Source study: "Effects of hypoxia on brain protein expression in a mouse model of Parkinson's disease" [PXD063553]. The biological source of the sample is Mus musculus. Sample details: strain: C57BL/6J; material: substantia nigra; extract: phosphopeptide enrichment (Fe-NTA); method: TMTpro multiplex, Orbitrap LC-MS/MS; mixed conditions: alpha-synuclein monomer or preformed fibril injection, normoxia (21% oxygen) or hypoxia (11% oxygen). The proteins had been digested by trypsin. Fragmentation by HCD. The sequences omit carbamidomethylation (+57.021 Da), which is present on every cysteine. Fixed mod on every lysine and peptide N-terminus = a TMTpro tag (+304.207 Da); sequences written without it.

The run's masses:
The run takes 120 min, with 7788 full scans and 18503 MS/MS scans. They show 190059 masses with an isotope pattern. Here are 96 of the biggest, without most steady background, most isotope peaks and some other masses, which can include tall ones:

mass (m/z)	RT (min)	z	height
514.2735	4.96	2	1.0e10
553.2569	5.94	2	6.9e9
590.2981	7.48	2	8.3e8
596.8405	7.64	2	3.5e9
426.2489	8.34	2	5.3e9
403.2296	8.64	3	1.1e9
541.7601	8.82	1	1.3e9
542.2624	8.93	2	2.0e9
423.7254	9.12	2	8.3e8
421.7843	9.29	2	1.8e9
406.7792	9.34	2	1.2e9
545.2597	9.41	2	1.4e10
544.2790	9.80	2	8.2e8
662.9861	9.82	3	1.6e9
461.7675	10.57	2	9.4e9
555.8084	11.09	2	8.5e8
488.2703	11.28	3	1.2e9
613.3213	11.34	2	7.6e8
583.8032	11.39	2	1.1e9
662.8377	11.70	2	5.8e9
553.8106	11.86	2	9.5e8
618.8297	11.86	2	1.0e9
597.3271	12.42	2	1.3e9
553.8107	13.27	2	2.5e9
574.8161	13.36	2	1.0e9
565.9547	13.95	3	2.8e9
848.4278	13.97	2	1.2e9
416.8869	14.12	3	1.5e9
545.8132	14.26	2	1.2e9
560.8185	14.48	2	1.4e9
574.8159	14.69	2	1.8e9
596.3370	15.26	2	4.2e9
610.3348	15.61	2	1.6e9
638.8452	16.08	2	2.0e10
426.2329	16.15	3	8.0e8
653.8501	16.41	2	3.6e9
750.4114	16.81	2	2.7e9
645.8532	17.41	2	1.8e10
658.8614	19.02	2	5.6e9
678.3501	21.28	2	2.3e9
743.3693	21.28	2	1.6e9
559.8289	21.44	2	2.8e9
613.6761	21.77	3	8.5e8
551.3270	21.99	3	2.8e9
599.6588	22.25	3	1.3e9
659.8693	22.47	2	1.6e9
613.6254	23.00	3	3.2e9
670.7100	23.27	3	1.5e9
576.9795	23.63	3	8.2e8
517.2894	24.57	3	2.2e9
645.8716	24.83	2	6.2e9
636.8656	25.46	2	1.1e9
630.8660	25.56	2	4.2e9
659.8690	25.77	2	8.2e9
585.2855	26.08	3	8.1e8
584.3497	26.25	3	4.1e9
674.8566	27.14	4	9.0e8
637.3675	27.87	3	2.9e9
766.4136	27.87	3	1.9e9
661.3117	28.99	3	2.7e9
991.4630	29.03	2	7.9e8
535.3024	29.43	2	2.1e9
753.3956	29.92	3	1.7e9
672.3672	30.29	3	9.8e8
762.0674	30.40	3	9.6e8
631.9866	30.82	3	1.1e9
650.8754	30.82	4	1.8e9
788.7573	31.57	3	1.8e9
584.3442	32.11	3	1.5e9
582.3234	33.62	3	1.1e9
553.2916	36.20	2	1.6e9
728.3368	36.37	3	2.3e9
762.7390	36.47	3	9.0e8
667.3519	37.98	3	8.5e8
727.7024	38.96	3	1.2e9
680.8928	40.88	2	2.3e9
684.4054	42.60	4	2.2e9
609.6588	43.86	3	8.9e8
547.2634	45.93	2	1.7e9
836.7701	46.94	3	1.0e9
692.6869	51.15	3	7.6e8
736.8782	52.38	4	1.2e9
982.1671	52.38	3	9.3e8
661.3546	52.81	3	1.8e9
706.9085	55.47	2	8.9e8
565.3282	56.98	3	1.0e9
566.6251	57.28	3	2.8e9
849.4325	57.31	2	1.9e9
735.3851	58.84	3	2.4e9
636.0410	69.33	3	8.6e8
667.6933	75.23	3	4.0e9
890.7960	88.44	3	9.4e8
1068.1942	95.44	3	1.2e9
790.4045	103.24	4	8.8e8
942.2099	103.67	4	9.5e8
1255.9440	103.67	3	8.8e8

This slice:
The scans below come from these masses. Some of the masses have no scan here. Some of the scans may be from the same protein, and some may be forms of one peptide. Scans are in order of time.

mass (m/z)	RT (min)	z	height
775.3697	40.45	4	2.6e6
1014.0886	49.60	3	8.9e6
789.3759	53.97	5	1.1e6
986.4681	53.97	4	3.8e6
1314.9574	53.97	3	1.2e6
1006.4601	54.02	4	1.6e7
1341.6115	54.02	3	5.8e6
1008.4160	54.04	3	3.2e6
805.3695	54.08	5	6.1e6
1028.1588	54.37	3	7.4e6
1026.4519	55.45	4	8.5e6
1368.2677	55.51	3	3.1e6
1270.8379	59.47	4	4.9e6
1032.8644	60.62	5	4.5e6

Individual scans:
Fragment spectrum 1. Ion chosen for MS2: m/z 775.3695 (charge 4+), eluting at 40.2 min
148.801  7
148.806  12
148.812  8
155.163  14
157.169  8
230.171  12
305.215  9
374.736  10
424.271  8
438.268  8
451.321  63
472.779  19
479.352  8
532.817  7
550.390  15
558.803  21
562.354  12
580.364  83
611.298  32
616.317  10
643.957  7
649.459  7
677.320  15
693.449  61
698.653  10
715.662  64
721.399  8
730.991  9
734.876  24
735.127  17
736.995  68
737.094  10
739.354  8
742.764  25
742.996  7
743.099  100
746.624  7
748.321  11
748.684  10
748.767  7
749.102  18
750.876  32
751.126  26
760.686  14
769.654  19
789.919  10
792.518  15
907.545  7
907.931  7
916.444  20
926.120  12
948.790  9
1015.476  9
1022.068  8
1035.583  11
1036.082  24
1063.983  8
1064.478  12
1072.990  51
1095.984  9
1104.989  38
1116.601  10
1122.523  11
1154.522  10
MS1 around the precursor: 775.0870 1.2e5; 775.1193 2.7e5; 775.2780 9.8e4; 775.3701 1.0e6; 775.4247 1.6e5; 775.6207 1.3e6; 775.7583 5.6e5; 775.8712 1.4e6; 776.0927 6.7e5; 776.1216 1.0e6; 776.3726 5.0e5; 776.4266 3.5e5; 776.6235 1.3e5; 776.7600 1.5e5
Fragment ions:
580.36: y2
451.32: y1
693.45: y3
1104.99: b17-H3PO4(2+)
750.88: parent-H3PO4(4+)
751.13: parent-H3PO4(4+) iso1
558.80: b8-H3PO4(2+)
916.44: b14-H3PO4(2+)
769.65: b17(3+)
472.78: b6-H3PO4(2+)
792.52: y4
562.35: y2-H2O
1116.60: b8-H3PO4
616.32: b9-H3PO4(2+)
1154.52: b18-H3PO4(2+)
305.22: cleaved tag
438.27: b5(2+)
643.96: b14(3+)
907.55: y5
Assignment: RESVVS(+79.97)GDDRAEEDM(+15.99)DDVLEK, probability 95%

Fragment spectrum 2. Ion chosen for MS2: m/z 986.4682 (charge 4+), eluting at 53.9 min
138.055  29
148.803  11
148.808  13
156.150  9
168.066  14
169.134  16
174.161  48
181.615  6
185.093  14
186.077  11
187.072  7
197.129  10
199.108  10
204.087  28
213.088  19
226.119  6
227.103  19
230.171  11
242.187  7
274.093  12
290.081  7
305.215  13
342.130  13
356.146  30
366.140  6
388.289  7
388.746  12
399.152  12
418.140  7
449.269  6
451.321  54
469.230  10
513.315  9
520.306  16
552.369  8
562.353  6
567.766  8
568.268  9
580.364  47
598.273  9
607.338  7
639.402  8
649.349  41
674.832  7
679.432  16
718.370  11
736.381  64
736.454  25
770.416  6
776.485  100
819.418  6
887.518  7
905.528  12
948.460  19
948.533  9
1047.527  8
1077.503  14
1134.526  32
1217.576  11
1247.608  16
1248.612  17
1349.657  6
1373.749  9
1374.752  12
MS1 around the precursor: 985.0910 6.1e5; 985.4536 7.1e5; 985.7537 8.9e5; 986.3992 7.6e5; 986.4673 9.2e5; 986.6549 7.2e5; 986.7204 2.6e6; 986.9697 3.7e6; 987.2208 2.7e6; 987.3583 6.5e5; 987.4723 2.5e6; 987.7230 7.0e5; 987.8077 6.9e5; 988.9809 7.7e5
Fragment ions:
776.49: y4
736.38: b5
451.32: y1
580.36: y2
649.35: b4
1134.53: b9
356.15: PEE internal
213.09: PD internal
227.10: PE internal
948.46: b7
1248.61: b10 iso1
169.13: PV-CO internal
520.31: b3
1247.61: b10
679.43: y3
185.09: SP internal
1077.50: b8
342.13: PDE internal
305.22: cleaved tag
1374.75: y9 iso1
399.15: PDEG internal
388.75: y4(2+)
905.53: y5
718.37: b5-H2O
197.13: PV internal
469.23: PEEL internal
199.11: TP internal
598.27: PEELE internal
1373.75: y9
290.08: EC internal
418.14: CEQ internal
187.07: EG internal
887.52: y5-H2O
562.35: y2-H2O
449.27: b2
Assignment: GSAESPDEGITTTEGEGECEQTPEELEPVEK, probability 90%

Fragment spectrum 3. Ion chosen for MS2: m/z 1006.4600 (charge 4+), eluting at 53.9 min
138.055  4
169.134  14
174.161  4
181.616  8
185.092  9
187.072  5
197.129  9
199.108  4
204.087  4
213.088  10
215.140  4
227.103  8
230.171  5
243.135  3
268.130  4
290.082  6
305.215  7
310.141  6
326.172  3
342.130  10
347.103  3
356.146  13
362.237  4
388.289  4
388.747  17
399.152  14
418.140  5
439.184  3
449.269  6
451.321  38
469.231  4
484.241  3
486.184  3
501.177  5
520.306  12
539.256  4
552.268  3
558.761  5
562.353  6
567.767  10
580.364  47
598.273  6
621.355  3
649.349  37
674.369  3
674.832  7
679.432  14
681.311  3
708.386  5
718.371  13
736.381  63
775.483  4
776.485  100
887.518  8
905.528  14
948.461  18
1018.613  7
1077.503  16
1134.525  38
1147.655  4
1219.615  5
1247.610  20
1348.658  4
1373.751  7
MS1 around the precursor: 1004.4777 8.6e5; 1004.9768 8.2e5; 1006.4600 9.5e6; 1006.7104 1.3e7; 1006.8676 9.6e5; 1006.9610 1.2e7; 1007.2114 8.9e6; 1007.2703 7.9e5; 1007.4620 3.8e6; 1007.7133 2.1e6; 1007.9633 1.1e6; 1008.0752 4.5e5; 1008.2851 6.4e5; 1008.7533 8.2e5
Relative to scan 2, the neutral mass is about 79.97 Da heavier. The peaks in common include scan 2's b10, y1, y2, y3, y4, y4(2+), y5 and y9.
Fragment ions:
776.49: y4
736.38: b5
580.36: y2
451.32: y1
1134.53: b9
649.35: b4
1247.61: b10
948.46: b7
388.75: y4(2+)
1077.50: b8
169.13: PV-CO internal
399.15: PDEG internal
905.53: y5
679.43: y3
356.15: PEE internal
718.37: b5-H2O
520.31: b3
342.13: PDE internal
213.09: PD internal
185.09: SP internal
197.13: PV internal
227.10: PE internal
887.52: y5-H2O
305.22: cleaved tag
1018.61: y6
1373.75: y9
449.27: b2
598.27: PEELE internal
562.35: y2-H2O
290.08: EC internal
1219.62: a10
187.07: EG internal
418.14: CEQ internal
708.39: a5
1348.66: b11
469.23: PEEL internal
215.14: IT internal
362.24: b1
1147.66: y7
199.11: PE-CO internal
621.36: a4
347.10: GEC internal
326.17: EPV internal
243.14: EL internal
Assignment: GSAESPDEGITTTEGEGECEQT(+79.97)PEELEPVEK, probability 70%; else GSAESPDEGITTT(+79.97)EGEGECEQTPEELEPVEK, probability 15%; else GSAESPDEGITT(+79.97)TEGEGECEQTPEELEPVEK, probability 10%
The doubt is over which residue is modified.

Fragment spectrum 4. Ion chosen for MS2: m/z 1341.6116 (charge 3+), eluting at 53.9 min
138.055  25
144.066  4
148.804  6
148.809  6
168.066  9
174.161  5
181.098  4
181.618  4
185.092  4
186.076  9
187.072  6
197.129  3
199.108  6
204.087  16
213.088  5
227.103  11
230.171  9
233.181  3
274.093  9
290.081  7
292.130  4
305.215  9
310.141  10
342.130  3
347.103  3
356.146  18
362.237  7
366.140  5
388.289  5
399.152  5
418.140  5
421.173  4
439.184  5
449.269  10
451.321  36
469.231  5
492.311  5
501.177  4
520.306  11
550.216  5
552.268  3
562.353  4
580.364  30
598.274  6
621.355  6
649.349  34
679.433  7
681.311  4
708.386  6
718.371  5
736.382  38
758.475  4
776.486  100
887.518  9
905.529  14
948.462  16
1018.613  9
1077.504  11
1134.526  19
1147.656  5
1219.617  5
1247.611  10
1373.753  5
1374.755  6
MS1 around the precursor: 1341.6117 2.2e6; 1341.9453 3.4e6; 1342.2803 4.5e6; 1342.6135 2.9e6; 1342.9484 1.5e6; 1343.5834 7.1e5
Compared with scan 2, this peptide measures about 79.97 Da heavier. Recurring here: that scan's b9, b10, y1, y2, y3, y4, y5 and y9.
Fragment ions:
776.49: y4
736.38: b5
451.32: y1
649.35: b4
580.36: y2
1134.53: b9
356.15: PEE internal
948.46: b7
905.53: y5
520.31: b3
227.10: PE internal
1077.50: b8
1247.61: b10
449.27: b2
887.52: y5-H2O
305.22: cleaved tag
1018.61: y6
362.24: b1
290.08: EC internal
679.43: y3
708.39: a5
187.07: EG internal
621.36: a4
199.11: PE-CO internal
598.27: PEELE internal
1374.76: y9 iso1
399.15: PDEG internal
1147.66: y7
1373.75: y9
469.23: PEEL internal
1219.62: a10
718.37: b5-H2O
213.09: PD internal
418.14: CEQ internal
492.31: a3
185.09: SP internal
758.48: y4-H2O
562.35: y2-H2O
342.13: PDE internal
347.10: GEC internal
197.13: PV internal
Assignment: GSAESPDEGITTTEGEGECEQT(+79.97)PEELEPVEK, probability 70%; else GSAESPDEGITT(+79.97)TEGEGECEQTPEELEPVEK, probability 10%; else GSAESPDEGIT(+79.97)TTEGEGECEQTPEELEPVEK, probability 10%; else GSAESPDEGITTT(+79.97)EGEGECEQTPEELEPVEK, probability 5%
The doubt is over which residue is modified.

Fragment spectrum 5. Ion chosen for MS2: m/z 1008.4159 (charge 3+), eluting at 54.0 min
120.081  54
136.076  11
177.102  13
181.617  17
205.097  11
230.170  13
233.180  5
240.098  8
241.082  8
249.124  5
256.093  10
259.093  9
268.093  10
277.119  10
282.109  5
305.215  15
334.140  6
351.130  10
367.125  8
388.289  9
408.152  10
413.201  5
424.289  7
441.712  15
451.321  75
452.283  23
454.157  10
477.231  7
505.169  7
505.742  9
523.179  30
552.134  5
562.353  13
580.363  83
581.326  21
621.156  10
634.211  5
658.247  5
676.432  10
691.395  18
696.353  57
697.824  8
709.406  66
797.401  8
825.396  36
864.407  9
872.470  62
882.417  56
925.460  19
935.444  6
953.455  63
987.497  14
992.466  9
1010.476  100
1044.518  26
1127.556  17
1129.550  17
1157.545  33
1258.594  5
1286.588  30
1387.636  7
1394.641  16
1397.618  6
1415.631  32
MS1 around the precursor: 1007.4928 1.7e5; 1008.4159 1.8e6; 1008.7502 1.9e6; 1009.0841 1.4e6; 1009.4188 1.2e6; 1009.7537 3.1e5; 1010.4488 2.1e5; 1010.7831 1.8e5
Fragment ions:
1010.48: b7
580.36: y2
451.32: y1
709.41: y3
953.46: b6
872.47: y4
696.35: b3
882.42: b5
120.08: immonium F
825.40: b4
1157.55: b8
1415.63: b10
1286.59: b9
1044.52: y6
452.28: b1
581.33: b2
925.46: a6
691.40: y3-H2O
1129.55: a8
1127.56: y7-H3PO4
305.22: cleaved tag
987.50: y5
177.10: GF-CO internal
562.35: y2-H2O
136.08: immonium Y
205.10: GF internal
277.12: FE internal
864.41: b5-H2O
259.09: EE internal
992.47: b7-H2O
797.40: a4
241.08: EE-H2O internal
1387.64: a10
424.29: a1
1397.62: b10-H2O
935.44: b6-H2O
334.14: GFE internal
1258.59: a9
249.12: FE-CO internal
Assignment: FEDEGAGFEESS(+79.97)ET(+79.97)GDYEEK, probability 55%; else FEDEGAGFEES(+79.97)SET(+79.97)GDYEEK, probability 35%; else FEDEGAGFEES(+79.97)S(+79.97)ETGDYEEK, probability 5%
The doubt is over which residue is modified.

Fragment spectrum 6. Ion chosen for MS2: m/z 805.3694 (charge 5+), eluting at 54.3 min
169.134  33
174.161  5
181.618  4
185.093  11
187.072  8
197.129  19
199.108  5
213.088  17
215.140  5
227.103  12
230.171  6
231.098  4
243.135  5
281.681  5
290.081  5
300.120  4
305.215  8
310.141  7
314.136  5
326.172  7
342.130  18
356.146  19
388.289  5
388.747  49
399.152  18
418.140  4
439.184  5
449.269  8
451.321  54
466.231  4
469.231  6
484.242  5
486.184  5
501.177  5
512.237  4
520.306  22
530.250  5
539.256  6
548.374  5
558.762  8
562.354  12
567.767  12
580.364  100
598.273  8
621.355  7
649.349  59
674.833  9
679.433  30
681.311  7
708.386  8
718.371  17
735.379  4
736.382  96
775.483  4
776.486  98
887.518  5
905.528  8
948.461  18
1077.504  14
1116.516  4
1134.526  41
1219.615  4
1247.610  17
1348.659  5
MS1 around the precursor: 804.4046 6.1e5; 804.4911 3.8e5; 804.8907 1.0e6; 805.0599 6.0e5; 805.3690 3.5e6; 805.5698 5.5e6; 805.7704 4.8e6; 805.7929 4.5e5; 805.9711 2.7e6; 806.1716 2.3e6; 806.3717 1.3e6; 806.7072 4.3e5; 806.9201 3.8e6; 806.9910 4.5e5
Relative to scan 2, this peptide measures about 79.97 Da heavier. The peaks in common include that scan's b9, b10, y1, y2, y3, y4, y4(2+) and y5.
Fragment ions:
580.36: y2
776.49: y4
736.38: b5
649.35: b4
451.32: y1
388.75: y4(2+)
1134.53: b9
169.13: PV-CO internal
679.43: y3
520.31: b3
197.13: PV internal
356.15: PEE internal
342.13: PDE internal
948.46: b7
399.15: PDEG internal
213.09: PD internal
1247.61: b10
718.37: b5-H2O
1077.50: b8
562.35: y2-H2O
227.10: PE internal
185.09: SP internal
905.53: y5
187.07: EG internal
598.27: PEELE internal
449.27: b2
305.22: cleaved tag
708.39: a5
326.17: EPV internal
621.36: a4
469.23: PEEL internal
887.52: y5-H2O
199.11: PE-CO internal
215.14: IT internal
314.14: ESP internal
290.08: EC internal
281.68: y2-H2O(2+)
243.14: EL internal
1348.66: b11
300.12: SPD internal
418.14: CEQ internal
512.24: PDEGI internal
1116.52: b9-H2O
231.10: TE internal
1219.62: a10
Assignment: GSAESPDEGITTTEGEGECEQT(+79.97)PEELEPVEK, probability 70%; else GSAESPDEGITTT(+79.97)EGEGECEQTPEELEPVEK, probability 10%; else GSAESPDEGITT(+79.97)TEGEGECEQTPEELEPVEK, probability 10%
The doubt is over which residue is modified.

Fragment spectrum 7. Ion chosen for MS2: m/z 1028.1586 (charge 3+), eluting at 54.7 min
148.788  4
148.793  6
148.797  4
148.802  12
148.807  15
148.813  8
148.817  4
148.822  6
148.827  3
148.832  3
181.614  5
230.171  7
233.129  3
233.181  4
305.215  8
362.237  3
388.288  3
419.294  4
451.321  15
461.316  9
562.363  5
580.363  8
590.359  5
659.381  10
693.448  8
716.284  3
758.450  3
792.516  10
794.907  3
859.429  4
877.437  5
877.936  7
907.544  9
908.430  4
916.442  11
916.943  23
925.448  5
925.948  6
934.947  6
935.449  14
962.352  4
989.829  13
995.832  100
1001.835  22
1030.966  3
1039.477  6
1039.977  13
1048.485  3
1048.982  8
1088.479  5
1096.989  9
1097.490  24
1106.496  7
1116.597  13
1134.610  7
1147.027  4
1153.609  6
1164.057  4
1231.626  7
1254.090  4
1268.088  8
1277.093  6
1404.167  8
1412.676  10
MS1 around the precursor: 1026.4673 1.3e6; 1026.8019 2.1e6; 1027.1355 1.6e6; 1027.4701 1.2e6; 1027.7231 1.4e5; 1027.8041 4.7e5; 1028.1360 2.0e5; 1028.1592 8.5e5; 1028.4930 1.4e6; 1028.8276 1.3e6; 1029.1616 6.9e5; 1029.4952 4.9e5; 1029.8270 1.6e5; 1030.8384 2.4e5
Against scan 1, this peptide measures about 15.99 Da lighter. The peaks in common include that scan's y1, y2, y3, y4 and y5.
Fragment ions:
916.94: b14-H3PO4(2+) iso1
451.32: y1
935.45: y13(2+) iso1
1116.60: b8-H3PO4
1039.98: b16-H3PO4(2+) iso1
916.44: b14-H3PO4(2+)
659.38: b3-H3PO4
792.52: y4
1096.99: b17-H3PO4(2+)
907.54: y5
461.32: b1
305.22: cleaved tag
693.45: y3
580.36: y2
877.94: y12(2+) iso1
1231.63: b9-H3PO4
934.95: y13(2+)
1039.48: b16-H3PO4(2+)
925.95: y13-H2O(2+)
1153.61: y7
590.36: b2
877.44: y12(2+)
562.36: a2
758.45: b4-H3PO4
Assignment: RES(+79.97)VVSGDDRAEEDMDDVLEK, probability 75%; else RESVVS(+79.97)GDDRAEEDMDDVLEK, probability 20%
The doubt is over which residue is modified.

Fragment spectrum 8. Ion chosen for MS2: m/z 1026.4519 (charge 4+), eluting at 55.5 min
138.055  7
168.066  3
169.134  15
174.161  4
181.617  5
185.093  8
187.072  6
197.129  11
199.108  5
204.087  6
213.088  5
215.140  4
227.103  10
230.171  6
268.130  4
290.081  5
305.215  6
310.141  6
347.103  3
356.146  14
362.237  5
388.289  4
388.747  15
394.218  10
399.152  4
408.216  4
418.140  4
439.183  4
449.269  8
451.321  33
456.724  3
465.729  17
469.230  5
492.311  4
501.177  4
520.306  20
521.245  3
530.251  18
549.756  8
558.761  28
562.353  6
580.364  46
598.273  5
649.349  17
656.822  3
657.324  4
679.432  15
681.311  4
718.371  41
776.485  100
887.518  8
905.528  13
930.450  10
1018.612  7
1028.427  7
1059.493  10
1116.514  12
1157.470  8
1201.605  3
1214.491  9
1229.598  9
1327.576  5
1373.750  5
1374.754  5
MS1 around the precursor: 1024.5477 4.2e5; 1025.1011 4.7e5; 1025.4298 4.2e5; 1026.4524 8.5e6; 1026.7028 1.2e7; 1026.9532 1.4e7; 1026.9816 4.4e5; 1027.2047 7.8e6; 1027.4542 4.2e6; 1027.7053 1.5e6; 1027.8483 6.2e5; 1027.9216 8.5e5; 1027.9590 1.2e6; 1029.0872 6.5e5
Compared with scan 2, the neutral mass is about 159.93 Da heavier. Shared peaks include that scan's b4, y1, y2, y3, y4, y4(2+), y5 and y9.
Fragment ions:
776.49: y4
580.36: y2
718.37: b5-H3PO4
451.32: y1
520.31: b3
649.35: b4
169.13: PV-CO internal
388.75: y4(2+)
679.43: y3
356.15: PEE internal
905.53: y5
1116.51: b9-H3PO4
197.13: PV internal
227.10: PE internal
930.45: b7-H3PO4
1059.49: b8-H3PO4
1214.49: b9
1229.60: b10-H3PO4
1157.47: b8
185.09: PD-CO internal
449.27: b2
887.52: y5-H2O
1018.61: y6
1028.43: b7
305.22: cleaved tag
562.35: y2-H2O
187.07: EG internal
598.27: PEELE internal
290.08: EC internal
1327.58: b10
469.23: PEEL internal
362.24: b1
199.11: PE-CO internal
1374.75: y9 iso1
213.09: PD internal
1373.75: y9
399.15: PDEG internal
418.14: CEQ internal
492.31: a3
215.14: IT internal
347.10: GEC internal
Assignment: GSAES(+79.97)PDEGITTTEGEGECEQT(+79.97)PEELEPVEK, probability 55%; else GSAES(+79.97)PDEGITT(+79.97)TEGEGECEQTPEELEPVEK, probability 15%; else GSAES(+79.97)PDEGITTT(+79.97)EGEGECEQTPEELEPVEK, probability 15%; else GSAES(+79.97)PDEGIT(+79.97)TTEGEGECEQTPEELEPVEK, probability 10%
The doubt is over which residue is modified.

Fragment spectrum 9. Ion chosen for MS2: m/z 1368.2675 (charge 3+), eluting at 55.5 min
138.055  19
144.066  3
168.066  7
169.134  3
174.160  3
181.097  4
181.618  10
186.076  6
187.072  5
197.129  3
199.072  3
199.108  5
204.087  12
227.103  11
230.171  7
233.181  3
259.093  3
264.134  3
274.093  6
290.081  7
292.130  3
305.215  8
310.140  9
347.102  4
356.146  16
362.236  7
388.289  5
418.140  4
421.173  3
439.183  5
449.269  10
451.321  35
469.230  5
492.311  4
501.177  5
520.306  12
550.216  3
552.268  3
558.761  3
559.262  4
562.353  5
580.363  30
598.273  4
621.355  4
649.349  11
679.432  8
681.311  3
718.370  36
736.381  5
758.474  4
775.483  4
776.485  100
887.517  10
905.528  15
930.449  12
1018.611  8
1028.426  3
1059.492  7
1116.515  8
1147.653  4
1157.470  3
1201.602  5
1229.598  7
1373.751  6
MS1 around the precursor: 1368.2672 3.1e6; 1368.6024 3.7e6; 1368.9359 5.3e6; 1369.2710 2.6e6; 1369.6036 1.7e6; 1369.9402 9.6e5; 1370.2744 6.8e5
Compared with scan 2, the neutral mass is about 159.94 Da heavier. Shared peaks include scan 2's b3, b4, y1, y2, y3, y4, y5 and y9.
Fragment ions:
776.49: y4
718.37: b5-H3PO4
451.32: y1
580.36: y2
356.15: PEE internal
905.53: y5
930.45: b7-H3PO4
520.31: b3
649.35: b4
227.10: PE internal
449.27: b2
887.52: y5-H2O
305.22: cleaved tag
1018.61: y6
1116.52: b9-H3PO4
679.43: y3
1229.60: b10-H3PO4
290.08: EC internal
1059.49: b8-H3PO4
362.24: b1
1373.75: y9
187.07: EG internal
469.23: PEEL internal
199.11: PE-CO internal
562.35: y2-H2O
1147.65: y7
758.47: y4-H2O
418.14: CEQ internal
598.27: PEELE internal
492.31: a3
621.36: a4
347.10: GEC internal
1028.43: b7
169.13: PV-CO internal
197.13: PV internal
259.09: EE internal
1157.47: b8
Assignment: GSAES(+79.97)PDEGITTTEGEGECEQT(+79.97)PEELEPVEK, probability 70%; else GSAES(+79.97)PDEGITT(+79.97)TEGEGECEQTPEELEPVEK, probability 10%; else GSAES(+79.97)PDEGITTT(+79.97)EGEGECEQTPEELEPVEK, probability 10%; else GSAES(+79.97)PDEGIT(+79.97)TTEGEGECEQTPEELEPVEK, probability 10%
The doubt is over which residue is modified.

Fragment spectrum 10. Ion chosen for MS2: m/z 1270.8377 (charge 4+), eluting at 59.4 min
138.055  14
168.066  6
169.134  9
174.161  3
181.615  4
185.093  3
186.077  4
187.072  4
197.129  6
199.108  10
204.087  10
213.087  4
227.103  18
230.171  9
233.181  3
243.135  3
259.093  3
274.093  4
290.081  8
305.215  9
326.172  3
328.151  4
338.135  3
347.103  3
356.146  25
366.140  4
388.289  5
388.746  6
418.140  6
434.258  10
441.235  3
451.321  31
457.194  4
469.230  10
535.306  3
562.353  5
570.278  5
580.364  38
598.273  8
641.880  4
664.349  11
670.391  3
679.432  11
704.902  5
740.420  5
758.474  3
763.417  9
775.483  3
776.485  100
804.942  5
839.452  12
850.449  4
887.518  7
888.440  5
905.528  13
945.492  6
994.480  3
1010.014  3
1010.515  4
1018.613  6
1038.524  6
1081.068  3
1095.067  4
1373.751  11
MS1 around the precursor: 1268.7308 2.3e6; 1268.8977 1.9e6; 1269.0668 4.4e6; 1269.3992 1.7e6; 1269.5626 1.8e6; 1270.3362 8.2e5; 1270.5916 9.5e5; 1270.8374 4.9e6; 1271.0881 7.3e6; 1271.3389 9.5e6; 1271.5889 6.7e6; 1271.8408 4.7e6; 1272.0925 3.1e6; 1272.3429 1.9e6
Relative to scan 2, the neutral mass is about 1137.48 Da heavier. Shared peaks include that scan's y1, y2, y3, y4, y4(2+), y5 and y9.
Fragment ions:
776.49: y4
580.36: y2
451.32: y1
356.15: PEE internal
227.10: PE internal
905.53: y5
1373.75: y9
664.35: b3
679.43: y3
199.11: TP internal
469.23: PEEL internal
434.26: b1
763.42: b4
169.13: PV-CO internal
305.22: cleaved tag
598.27: PEELE internal
290.08: EC internal
887.52: y5-H2O
388.75: y4(2+)
1018.61: y6
418.14: CEQ internal
197.13: PV internal
562.35: y2-H2O
704.90: b8-H3PO4(2+)
804.94: b10-H3PO4(2+)
888.44: b11-H3PO4(2+)
740.42: b9-H3PO4(2+)
641.88: b6(2+)
187.07: EG internal
213.09: PD internal
850.45: b5
457.19: TPEE internal
328.15: TPE internal
535.31: b2
994.48: b13-H3PO4(2+)
259.09: EE internal
758.47: y4-H2O
347.10: GEC internal
243.14: EL internal
326.17: EPV internal
670.39: b7(2+)
338.14: PEE-H2O internal
185.09: PD-CO internal
Assignment: ETEVSKGS(+79.97)AES(+79.97)PDEGITTTEGEGECEQTPEELEPVEK, probability 95%

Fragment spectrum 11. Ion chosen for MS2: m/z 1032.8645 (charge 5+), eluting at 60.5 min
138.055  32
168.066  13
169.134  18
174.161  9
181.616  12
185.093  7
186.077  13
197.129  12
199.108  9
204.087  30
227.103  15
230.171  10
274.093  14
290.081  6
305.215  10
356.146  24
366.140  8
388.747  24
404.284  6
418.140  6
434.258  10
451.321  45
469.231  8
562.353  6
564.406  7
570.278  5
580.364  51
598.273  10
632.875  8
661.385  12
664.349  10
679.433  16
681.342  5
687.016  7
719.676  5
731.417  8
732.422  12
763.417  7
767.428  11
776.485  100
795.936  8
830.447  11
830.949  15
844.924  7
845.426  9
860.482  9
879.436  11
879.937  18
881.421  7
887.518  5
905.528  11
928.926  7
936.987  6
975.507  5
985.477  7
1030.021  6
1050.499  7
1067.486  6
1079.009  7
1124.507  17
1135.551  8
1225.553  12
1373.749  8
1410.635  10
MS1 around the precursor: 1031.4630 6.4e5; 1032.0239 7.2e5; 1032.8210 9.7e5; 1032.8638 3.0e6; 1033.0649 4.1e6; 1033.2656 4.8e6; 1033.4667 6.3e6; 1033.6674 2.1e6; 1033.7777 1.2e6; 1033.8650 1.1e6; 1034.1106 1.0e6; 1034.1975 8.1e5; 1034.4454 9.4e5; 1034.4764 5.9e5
Fragment ions:
776.49: y4
580.36: y2
451.32: y1
388.75: y4(2+)
356.15: PEE internal
679.43: y3
661.39: b7-H3PO4(2+)
905.53: y5
434.26: b1
305.22: cleaved tag
598.27: PEELE internal
664.35: b3
845.43: b10-H3PO4(2+) iso1
1373.75: y9
469.23: PEEL internal
632.88: b6-H3PO4(2+)
763.42: b4
844.92: b10-H3PO4(2+)
418.14: CEQ internal
562.35: y2-H2O
887.52: y5-H2O
Assignment: ETEVS(+79.97)KGS(+79.97)AES(+79.97)PDEGITTTEGEGECEQTPEELEPVEK, probability 40%; else ETEVS(+79.97)KGS(+79.97)AESPDEGITTTEGEGECEQT(+79.97)PEELEPVEK, probability 15%; else ETEVS(+79.97)KGSAES(+79.97)PDEGITTTEGEGECEQT(+79.97)PEELEPVEK, probability 10%
The doubt is over which residue is modified.

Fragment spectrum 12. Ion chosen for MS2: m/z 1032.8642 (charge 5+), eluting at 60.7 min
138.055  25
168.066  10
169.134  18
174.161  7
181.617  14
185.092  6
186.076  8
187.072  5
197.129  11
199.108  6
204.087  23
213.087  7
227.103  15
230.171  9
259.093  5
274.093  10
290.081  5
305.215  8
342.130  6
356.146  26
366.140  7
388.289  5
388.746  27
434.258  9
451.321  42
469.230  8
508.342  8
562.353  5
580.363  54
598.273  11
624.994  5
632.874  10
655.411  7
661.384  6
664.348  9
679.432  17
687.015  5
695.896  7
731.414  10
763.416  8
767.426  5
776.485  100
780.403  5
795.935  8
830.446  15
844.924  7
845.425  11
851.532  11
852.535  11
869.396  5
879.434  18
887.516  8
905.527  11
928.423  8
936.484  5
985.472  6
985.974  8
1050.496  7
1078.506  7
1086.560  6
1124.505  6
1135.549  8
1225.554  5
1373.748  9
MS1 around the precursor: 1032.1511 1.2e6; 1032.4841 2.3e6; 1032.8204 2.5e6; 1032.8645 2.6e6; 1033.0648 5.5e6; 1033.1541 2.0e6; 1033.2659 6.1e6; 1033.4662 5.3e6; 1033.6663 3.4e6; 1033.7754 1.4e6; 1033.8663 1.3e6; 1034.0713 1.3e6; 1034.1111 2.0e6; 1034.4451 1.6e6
Against scan 10, the neutral mass is about 79.96 Da heavier. Recurring here: scan 10's b4, y1, y2, y3, y4, y4(2+), y5 and y9.
Fragment ions:
776.49: y4
580.36: y2
451.32: y1
388.75: y4(2+)
356.15: PEE internal
169.13: PV-CO internal
679.43: y3
227.10: PE internal
197.13: PV internal
905.53: y5
845.43: b10-H3PO4(2+) iso1
598.27: PEELE internal
632.87: b6-H3PO4(2+)
434.26: b1
1373.75: y9
664.35: b3
305.22: cleaved tag
469.23: PEEL internal
763.42: b4
887.52: y5-H2O
928.42: b11-H3PO4(2+)
213.09: PD internal
844.92: b10-H3PO4(2+)
199.11: TP internal
185.09: PD-CO internal
342.13: PDE internal
661.38: b7-H3PO4(2+)
562.35: y2-H2O
780.40: b9-H3PO4(2+)
290.08: EC internal
187.07: EG internal
259.09: EE internal
Assignment: ETEVS(+79.97)KGS(+79.97)AES(+79.97)PDEGITTTEGEGECEQTPEELEPVEK, probability 75%; else ETEVS(+79.97)KGS(+79.97)AESPDEGITTTEGEGECEQT(+79.97)PEELEPVEK, probability 5%
The doubt is over which residue is modified.

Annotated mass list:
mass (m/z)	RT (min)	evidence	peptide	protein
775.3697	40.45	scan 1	RESVVS(+79.97)GDDRAEEDM(+15.99)DDVLEK	Map1b
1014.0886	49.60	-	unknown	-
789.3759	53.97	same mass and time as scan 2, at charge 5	GSAESPDEGITTTEGEGECEQTPEELEPVEK	Map1b
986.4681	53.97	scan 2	GSAESPDEGITTTEGEGECEQTPEELEPVEK	Map1b
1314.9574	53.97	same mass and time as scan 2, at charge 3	GSAESPDEGITTTEGEGECEQTPEELEPVEK	Map1b
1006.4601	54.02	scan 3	GSAESPDEGITTTEGEGECEQT(+79.97)PEELEPVEK (site uncertain)	Map1b
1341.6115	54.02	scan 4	GSAESPDEGITTTEGEGECEQT(+79.97)PEELEPVEK (site uncertain)	Map1b
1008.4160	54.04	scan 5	FEDEGAGFEESS(+79.97)ET(+79.97)GDYEEK (site uncertain)	Map1b
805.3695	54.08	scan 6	GSAESPDEGITTTEGEGECEQT(+79.97)PEELEPVEK (site uncertain)	Map1b
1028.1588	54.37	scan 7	RES(+79.97)VVSGDDRAEEDMDDVLEK (site uncertain)	Map1b
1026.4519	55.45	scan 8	GSAES(+79.97)PDEGITTTEGEGECEQT(+79.97)PEELEPVEK (site uncertain)	Map1b
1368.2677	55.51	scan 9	GSAES(+79.97)PDEGITTTEGEGECEQT(+79.97)PEELEPVEK (site uncertain)	Map1b
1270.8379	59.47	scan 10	ETEVSKGS(+79.97)AES(+79.97)PDEGITTTEGEGECEQTPEELEPVEK	Map1b
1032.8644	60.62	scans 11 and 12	ETEVS(+79.97)KGS(+79.97)AES(+79.97)PDEGITTTEGEGECEQTPEELEPVEK (site uncertain)	Map1b

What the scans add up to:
- Scans 1, 2, 3, 4, 5, 6, 7, 8, 9, 10 and 12: 4 peptides of Microtubule-associated protein 1B (Map1b, P14873). These scans cover residues 878-914, 923-942 and 987-1007 of its 2464 residues. Scan 11 may belong here too.